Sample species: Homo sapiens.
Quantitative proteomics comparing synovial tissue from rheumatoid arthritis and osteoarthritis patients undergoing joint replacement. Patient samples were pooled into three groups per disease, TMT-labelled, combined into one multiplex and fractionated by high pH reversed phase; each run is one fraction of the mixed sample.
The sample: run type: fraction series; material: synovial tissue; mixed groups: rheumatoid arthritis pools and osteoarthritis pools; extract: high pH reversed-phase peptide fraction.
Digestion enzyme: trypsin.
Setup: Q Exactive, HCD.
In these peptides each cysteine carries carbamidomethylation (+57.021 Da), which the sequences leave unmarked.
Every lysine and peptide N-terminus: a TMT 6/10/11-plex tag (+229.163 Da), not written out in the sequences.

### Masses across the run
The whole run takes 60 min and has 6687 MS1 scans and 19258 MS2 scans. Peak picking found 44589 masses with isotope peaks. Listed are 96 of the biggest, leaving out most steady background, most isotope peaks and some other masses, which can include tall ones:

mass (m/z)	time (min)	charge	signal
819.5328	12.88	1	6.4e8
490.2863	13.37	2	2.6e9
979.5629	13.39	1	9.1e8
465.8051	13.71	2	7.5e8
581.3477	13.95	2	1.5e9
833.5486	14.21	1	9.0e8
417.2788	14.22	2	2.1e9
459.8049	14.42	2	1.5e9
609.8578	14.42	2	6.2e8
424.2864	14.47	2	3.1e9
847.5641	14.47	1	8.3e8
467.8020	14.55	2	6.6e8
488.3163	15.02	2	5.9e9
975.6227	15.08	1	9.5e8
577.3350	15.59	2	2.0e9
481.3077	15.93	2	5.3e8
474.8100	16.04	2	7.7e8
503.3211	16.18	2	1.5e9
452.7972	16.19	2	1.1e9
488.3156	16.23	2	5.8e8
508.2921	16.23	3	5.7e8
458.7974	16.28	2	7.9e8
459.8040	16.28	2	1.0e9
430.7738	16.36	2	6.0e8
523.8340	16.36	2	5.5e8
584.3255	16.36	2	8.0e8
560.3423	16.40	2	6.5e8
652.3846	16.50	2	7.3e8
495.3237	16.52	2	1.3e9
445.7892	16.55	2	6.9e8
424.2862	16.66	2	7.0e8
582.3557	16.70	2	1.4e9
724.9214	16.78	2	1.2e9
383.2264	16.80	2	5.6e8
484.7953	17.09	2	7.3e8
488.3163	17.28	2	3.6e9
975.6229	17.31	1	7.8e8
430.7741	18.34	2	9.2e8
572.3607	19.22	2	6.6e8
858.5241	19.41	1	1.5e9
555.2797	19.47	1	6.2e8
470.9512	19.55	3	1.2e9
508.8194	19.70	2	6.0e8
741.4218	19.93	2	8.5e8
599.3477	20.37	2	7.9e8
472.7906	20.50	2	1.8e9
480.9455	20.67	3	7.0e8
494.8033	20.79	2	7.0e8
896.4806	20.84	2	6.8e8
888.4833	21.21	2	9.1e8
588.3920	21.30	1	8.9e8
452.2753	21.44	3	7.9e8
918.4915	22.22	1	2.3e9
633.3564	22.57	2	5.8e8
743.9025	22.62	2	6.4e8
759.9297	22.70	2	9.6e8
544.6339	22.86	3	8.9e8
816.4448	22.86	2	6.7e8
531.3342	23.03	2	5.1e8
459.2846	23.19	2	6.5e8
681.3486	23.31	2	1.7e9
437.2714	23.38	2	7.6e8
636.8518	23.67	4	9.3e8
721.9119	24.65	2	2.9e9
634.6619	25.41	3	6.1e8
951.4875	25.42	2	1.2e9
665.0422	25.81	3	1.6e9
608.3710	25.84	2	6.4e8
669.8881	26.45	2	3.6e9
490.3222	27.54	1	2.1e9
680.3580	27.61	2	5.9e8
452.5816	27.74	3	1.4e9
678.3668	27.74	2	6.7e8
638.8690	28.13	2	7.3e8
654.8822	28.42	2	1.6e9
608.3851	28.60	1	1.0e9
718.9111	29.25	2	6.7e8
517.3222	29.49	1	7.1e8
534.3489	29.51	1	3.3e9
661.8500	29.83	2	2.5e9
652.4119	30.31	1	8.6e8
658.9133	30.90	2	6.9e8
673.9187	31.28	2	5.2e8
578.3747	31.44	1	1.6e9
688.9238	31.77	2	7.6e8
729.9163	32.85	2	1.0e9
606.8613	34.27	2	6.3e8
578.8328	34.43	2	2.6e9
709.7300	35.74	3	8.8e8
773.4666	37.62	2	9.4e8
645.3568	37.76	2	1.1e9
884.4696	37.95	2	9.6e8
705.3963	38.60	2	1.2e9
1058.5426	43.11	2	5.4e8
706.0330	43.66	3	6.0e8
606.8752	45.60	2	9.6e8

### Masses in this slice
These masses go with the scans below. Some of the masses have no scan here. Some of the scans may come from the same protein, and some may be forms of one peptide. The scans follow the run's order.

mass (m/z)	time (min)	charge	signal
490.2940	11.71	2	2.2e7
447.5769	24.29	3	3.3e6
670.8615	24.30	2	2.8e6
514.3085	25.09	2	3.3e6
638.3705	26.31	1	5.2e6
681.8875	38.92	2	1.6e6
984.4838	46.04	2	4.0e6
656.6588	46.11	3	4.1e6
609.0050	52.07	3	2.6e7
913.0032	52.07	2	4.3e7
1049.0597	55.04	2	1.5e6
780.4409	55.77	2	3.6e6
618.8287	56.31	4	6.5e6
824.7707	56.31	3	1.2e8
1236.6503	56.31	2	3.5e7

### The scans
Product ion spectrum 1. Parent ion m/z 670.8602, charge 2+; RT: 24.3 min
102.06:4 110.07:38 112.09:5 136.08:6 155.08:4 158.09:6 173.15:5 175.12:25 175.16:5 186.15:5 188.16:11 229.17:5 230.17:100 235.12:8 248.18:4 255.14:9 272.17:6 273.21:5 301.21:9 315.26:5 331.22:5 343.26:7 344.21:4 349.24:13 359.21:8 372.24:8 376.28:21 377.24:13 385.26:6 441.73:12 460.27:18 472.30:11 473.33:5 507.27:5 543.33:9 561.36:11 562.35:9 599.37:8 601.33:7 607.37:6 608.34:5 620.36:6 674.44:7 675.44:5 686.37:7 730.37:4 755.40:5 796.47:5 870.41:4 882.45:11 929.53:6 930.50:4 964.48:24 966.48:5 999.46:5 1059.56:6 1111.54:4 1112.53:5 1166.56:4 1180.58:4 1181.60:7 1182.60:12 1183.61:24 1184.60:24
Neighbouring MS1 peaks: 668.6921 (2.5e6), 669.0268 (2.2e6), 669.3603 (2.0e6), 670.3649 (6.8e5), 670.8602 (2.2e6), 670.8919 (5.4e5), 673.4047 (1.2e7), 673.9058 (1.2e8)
Assignments:
imm(E): 102.06
imm(H): 110.07
imm(R-NH3): 112.09
y1-NH3: 158.09
y1: 175.12
whole tag: 230.17
y2-NH3: 255.14
y2: 272.17
a1: 349.24
b1: 377.24
y3: 385.26
y5: 601.33
y6: 730.37
y8: 964.48
Likeliest peptide: FPHESELPR
Probability: 99%
Next best: none close
Source protein: Adipocyte enhancer-binding protein 1 (AEBP1, Q8IUX7)

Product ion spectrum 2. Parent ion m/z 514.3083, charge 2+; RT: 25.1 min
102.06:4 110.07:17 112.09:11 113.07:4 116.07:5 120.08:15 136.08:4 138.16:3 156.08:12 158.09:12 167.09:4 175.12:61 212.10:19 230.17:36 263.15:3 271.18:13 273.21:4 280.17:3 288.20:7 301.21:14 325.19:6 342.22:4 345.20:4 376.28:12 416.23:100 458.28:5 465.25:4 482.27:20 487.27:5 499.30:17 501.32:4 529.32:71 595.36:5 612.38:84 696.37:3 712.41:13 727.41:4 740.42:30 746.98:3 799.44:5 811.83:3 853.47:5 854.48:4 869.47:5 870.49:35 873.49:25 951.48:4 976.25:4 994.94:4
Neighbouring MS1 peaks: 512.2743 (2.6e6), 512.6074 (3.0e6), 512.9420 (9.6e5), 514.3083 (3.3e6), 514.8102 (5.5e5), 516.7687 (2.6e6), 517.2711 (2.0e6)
Assignments:
imm(R-NH3): 112.09
y1-NH3: 158.09
y1: 175.12
int. PN: 212.10
whole tag: 230.17
y2-NH3: 271.18
a1: 273.21
y2: 288.20
b1: 301.21
int. IPN: 325.19
b2: 416.23
y4-NH3: 482.27
y4: 499.30
a3: 501.32
b3: 529.32
y5-NH3: 595.36
y5: 612.38
y6: 727.41
b5: 740.42
Likeliest peptide: ADIPNLR
Probability: 95%
Next best: none close
Source protein: Mimecan (OGN, P20774)

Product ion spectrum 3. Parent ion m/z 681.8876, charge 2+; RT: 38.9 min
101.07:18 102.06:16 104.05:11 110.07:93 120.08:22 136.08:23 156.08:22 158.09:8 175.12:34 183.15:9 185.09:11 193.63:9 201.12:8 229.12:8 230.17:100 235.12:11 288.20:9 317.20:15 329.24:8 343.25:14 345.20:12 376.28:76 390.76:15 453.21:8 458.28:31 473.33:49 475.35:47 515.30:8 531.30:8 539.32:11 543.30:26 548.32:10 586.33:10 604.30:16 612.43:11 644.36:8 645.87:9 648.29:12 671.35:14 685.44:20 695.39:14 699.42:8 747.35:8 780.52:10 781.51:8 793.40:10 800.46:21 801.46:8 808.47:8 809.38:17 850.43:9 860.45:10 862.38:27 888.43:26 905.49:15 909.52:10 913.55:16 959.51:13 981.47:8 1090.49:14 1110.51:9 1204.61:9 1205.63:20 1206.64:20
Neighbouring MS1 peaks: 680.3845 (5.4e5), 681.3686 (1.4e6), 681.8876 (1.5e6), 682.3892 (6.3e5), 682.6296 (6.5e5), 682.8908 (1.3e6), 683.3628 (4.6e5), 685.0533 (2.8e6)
Assignments:
imm(E): 102.06
whole tag: 230.17
b1: 343.25
y1: 376.28
b2: 458.28
y2: 475.35
b3: 644.36
b5: 888.43
y5: 905.49
Likeliest peptide: LDWEDVK
Probability: 98%
Next best: none close
Source protein: Small ribosomal subunit protein uS5m (MRPS5, P82675)

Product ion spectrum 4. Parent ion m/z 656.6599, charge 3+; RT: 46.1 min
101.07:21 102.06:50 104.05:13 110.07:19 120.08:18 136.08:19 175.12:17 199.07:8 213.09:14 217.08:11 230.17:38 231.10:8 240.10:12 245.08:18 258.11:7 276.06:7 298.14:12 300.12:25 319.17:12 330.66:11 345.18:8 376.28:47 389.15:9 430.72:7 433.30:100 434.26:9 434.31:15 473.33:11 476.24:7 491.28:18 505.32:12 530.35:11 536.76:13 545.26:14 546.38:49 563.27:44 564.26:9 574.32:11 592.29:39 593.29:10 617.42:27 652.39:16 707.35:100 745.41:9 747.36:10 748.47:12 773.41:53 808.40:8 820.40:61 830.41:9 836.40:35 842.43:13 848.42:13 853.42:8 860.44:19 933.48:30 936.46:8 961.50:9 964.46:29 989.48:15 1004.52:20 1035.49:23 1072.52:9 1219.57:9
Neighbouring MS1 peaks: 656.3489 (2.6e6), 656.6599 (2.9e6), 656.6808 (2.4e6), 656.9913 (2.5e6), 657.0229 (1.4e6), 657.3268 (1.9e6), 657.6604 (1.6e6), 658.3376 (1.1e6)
Assignments:
imm(Q): 101.07
imm(E): 102.06
imm(F): 120.08
y1: 175.12
whole tag: 230.17
y3: 319.17
int. IDC: 389.15
b2: 434.26
b3: 491.28
b4-H2O: 574.32
y5: 592.29
b5: 707.35
a6: 808.40
y7: 820.40
b6: 836.40
y8: 933.48
a7: 936.46
b7: 964.46
y9: 1004.52
b8: 1035.49
Likeliest peptide: GFGTDEQAIIDCLGSR
Probability: 99%
Next best: none close
Source protein: Annexin A11 (ANXA11, P50995)

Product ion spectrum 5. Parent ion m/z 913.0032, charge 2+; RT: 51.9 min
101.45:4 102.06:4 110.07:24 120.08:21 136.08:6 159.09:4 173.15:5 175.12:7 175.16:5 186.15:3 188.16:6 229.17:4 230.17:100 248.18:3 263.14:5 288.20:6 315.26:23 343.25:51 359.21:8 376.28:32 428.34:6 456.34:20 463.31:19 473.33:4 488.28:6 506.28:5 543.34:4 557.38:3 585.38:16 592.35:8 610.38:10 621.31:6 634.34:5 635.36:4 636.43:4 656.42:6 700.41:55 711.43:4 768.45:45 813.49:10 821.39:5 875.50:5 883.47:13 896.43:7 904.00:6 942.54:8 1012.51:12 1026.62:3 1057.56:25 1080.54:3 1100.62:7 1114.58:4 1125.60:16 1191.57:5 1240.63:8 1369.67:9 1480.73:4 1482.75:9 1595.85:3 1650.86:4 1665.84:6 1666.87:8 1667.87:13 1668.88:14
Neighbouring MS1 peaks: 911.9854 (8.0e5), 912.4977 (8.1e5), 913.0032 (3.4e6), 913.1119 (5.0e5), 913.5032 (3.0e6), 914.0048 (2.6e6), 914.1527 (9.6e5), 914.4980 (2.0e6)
Assignments:
imm(E): 102.06
imm(F): 120.08
whole tag: 230.17
a1: 315.26
b1: 343.25
y1: 376.28
a2: 428.34
b2: 456.34
y2: 463.31
a3: 557.38
b3: 585.38
y3: 610.38
b4: 700.41
y4: 711.43
y5: 768.45
b5: 813.49
y6: 883.47
p-H2O^2: 904.00
b6: 942.54
y7: 1012.51
b7: 1057.56
b8: 1114.58
y8: 1125.60
y9: 1240.63
y10: 1369.67
y11: 1482.75
Likeliest peptide: LIEDIEDGTFSK
Probability: 99%
Next best: none close
Source protein: Mimecan (OGN, P20774)

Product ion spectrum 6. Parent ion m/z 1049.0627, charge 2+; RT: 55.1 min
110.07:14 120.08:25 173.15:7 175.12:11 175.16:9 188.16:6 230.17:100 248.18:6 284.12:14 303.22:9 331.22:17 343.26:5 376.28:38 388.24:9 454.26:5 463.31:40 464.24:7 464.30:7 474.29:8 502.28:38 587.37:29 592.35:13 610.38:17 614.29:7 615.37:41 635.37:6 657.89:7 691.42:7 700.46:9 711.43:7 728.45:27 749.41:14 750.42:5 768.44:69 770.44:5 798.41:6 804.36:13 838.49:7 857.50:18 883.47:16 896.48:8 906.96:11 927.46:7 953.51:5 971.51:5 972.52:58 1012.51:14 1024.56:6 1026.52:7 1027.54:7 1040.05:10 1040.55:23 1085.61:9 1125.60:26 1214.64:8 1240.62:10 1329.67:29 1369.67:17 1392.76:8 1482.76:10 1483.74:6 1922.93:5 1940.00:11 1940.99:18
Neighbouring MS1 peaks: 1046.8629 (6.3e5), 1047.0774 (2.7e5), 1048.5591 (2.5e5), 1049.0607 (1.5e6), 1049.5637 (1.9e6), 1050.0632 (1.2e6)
Compared with scan 5, the neutral mass is about 272.12 Da heavier. The peaks in common include that scan's y4, y5, y6, y7, y8, y9, y10 and y11. Moved by the same mass: scan 5's b1 to 615.37 (b4 here), b2 to 728.45 (b5 here), b3 to 857.50 (b6 here), b4 to 972.52 (b7 here), b5 to 1085.61 (b8 here).
Assignments:
imm(F): 120.08
whole tag: 230.17
a1: 303.22
b1: 331.22
y1: 376.28
b2: 388.24
y2: 463.31
a3: 474.29
b3: 502.28
a4: 587.37
y3: 610.38
b4: 615.37
a5: 700.46
y4: 711.43
b5: 728.45
y5: 768.44
y12^2: 798.41
b6: 857.50
y6: 883.47
b7: 972.52
y7: 1012.51
p-H2O^2: 1040.05
p-NH3^2: 1040.55
b8: 1085.61
y8: 1125.60
b9: 1214.64
y9: 1240.62
b10: 1329.67
y10: 1369.67
y11: 1482.76
Likeliest peptide: TGNLIEDIEDGTFSK
Probability: 99%
Next best: none close
Source protein: Mimecan (OGN, P20774)

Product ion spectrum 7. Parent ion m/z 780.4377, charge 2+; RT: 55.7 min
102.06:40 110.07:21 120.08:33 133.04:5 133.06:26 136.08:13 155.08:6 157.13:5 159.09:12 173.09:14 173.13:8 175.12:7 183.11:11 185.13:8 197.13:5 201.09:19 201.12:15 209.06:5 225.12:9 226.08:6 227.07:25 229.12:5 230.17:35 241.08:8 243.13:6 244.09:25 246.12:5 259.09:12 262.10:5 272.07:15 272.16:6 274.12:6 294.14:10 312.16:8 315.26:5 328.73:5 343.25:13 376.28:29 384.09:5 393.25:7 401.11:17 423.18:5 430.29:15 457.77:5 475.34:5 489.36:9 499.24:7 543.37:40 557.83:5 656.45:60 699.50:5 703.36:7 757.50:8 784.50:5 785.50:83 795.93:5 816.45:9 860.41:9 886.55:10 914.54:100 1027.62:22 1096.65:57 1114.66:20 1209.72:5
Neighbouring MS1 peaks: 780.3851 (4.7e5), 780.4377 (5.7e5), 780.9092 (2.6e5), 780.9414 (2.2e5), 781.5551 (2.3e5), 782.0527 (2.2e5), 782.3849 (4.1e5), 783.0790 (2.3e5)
Assignments:
imm(E): 102.06
y1: 133.06
int. LA-CO: 157.13
int. AE-CO: 173.09
int. SL-CO: 173.13
int. SL-H2O: 183.11
int. LA: 185.13
int. AE: 201.09
int. SL: 201.12
int. LE-H2O: 225.12
whole tag: 230.17
int. EE-H2O: 241.08
int. LE: 243.13
y2-H2O: 244.09
int. EE: 259.09
y2: 262.10
int. SLA: 272.16
a1: 315.26
b1: 343.25
b2: 430.29
b3: 543.37
b4: 656.45
a5: 757.50
b5: 785.50
b6: 914.54
b7: 1027.62
b8-H2O: 1096.65
b8: 1114.66
b9-H2O: 1209.72
Likeliest peptide: LSLLEELSLAEN
Probability: 99%
Next best: none close
Source protein: Mimecan (OGN, P20774)

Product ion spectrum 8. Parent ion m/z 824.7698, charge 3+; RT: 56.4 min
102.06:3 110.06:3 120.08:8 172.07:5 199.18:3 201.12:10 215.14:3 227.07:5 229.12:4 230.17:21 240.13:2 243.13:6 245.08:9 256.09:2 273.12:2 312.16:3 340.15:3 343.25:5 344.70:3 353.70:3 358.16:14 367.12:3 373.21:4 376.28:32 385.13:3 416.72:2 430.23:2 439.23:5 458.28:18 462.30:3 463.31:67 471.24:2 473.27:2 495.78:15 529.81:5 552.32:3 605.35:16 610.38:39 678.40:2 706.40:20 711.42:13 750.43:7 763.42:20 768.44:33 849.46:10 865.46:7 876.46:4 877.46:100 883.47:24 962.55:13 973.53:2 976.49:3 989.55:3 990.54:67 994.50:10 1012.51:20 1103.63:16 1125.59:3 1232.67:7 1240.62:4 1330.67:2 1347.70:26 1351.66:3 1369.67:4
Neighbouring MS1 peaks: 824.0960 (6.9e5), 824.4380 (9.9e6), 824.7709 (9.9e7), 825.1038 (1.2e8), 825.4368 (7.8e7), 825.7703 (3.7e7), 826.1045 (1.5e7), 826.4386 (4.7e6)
Against scan 6, the neutral mass is about 375.18 Da heavier. Recurring here: scan 6's y3, y4, y5, y6, y7, y8, y9 and y10. Shifted by that mass: that scan's b1 to 706.40 (b4 here), b2 to 763.42 (b5 here), b3 to 877.46 (b6 here), b4 to 990.54 (b7 here), b5 to 1103.63 (b8 here).
Assignments:
imm(E): 102.06
imm(F): 120.08
int. GN: 172.07
int. DI-CO: 201.12
int. IE-CO: 215.14
int. ED-H2O: 227.07
int. DI: 229.12
whole tag: 230.17
int. IE: 243.13
int. ED: 245.08
int. TGN: 273.12
int. IED-H2O: 340.15
b1: 343.25
int. IED: 358.16
y1: 376.28
b2: 458.28
y2: 463.31
int. LIED: 471.24
b3: 605.35
y3: 610.38
a4: 678.40
b4: 706.40
y4: 711.42
y5-H2O: 750.43
b5: 763.42
y5: 768.44
a6: 849.46
y6-H2O: 865.46
b6: 877.46
y6: 883.47
a7: 962.55
b7-NH3: 973.53
b7: 990.54
y7-H2O: 994.50
y7: 1012.51
b8: 1103.63
y8: 1125.59
b9: 1232.67
y9: 1240.62
b10-NH3: 1330.67
b10: 1347.70
y10-H2O: 1351.66
y10: 1369.67
Likeliest peptide: LDFTGNLIEDIEDGTFSK
Probability: 99%
Next best: none close
Source protein: Mimecan (OGN, P20774)

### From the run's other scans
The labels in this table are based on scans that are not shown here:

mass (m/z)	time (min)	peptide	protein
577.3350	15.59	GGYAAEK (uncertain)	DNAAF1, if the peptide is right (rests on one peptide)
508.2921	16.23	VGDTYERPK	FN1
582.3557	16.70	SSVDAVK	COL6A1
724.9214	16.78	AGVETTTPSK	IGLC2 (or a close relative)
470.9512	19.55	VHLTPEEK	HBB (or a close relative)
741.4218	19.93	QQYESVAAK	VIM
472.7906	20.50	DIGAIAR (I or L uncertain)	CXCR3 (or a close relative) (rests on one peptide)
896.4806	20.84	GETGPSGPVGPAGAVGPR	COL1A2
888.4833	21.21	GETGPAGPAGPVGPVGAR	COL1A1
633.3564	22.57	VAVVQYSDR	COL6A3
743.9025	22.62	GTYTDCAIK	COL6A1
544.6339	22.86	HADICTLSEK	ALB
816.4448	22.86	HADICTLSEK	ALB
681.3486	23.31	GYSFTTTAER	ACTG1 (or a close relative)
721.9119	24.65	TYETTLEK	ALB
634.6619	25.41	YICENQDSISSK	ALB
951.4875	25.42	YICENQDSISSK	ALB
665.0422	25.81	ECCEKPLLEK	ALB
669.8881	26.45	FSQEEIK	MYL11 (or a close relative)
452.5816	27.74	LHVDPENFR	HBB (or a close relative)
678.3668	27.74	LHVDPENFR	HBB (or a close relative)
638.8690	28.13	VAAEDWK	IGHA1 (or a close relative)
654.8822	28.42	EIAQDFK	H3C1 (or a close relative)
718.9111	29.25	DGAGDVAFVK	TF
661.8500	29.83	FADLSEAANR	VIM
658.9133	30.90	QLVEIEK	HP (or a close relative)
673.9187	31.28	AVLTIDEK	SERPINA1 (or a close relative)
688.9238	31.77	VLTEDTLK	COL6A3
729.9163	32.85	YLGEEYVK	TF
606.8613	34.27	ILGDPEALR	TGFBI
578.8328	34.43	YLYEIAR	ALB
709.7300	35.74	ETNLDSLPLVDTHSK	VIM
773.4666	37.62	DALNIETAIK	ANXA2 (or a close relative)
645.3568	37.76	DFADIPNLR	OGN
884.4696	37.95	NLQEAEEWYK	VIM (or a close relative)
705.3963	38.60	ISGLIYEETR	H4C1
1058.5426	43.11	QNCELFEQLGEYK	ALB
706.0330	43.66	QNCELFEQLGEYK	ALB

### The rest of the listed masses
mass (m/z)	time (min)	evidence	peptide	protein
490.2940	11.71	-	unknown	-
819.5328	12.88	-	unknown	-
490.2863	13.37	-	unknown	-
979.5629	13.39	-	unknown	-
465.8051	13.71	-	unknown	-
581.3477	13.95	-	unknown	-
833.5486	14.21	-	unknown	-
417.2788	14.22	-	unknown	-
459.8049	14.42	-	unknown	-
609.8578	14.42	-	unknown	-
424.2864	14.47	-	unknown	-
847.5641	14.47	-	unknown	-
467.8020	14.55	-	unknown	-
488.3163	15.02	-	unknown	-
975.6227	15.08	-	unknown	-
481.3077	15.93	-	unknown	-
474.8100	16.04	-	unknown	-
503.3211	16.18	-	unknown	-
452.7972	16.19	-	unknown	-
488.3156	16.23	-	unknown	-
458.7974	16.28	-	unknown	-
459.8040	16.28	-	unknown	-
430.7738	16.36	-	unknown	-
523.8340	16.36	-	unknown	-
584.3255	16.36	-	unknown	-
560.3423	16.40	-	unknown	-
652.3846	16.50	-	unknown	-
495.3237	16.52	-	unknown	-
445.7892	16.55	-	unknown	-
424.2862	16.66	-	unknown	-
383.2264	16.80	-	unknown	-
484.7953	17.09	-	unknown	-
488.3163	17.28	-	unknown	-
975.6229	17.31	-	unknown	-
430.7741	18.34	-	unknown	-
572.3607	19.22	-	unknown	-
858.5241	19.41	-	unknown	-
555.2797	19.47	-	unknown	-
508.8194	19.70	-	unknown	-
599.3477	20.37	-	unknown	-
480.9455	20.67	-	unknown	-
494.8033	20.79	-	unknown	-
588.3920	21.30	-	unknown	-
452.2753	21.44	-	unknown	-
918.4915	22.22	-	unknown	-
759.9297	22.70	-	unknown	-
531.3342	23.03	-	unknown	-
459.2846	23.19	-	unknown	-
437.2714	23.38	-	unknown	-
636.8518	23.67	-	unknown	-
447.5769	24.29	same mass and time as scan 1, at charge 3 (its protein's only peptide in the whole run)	FPHESELPR	AEBP1 (rests on one peptide)
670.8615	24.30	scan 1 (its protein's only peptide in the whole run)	FPHESELPR	AEBP1 (rests on one peptide)
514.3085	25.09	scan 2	ADIPNLR	OGN
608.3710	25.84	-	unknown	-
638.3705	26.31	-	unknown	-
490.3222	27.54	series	probably a PEG-type polymer or detergent, in a series 44.026 Da apart in neutral mass	-
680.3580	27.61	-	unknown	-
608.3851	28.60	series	probably a PEG-type polymer or detergent, in a series 44.026 Da apart in neutral mass	-
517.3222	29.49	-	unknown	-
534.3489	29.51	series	probably a PEG-type polymer or detergent, in a series 44.026 Da apart in neutral mass	-
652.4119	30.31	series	probably a PEG-type polymer or detergent, in a series 44.026 Da apart in neutral mass	-
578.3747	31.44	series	probably a PEG-type polymer or detergent, in a series 44.026 Da apart in neutral mass	-
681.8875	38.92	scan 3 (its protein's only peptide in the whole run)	LDWEDVK	MRPS5 (rests on one peptide)
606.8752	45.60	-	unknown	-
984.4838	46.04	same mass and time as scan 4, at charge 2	GFGTDEQAIIDCLGSR	ANXA11
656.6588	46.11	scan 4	GFGTDEQAIIDCLGSR	ANXA11
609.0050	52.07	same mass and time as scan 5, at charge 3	LIEDIEDGTFSK	OGN
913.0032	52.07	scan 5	LIEDIEDGTFSK	OGN
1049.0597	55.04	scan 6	TGNLIEDIEDGTFSK	OGN
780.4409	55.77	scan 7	LSLLEELSLAEN	OGN
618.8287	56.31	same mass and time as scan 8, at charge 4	LDFTGNLIEDIEDGTFSK	OGN
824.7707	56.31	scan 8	LDFTGNLIEDIEDGTFSK	OGN
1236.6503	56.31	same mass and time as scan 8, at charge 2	LDFTGNLIEDIEDGTFSK	OGN

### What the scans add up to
- Scans 2, 5, 6, 7 and 8: 5 peptides of Mimecan (OGN, P20774). These scans cover residues 140-146 and 148-177 of its 298 residues.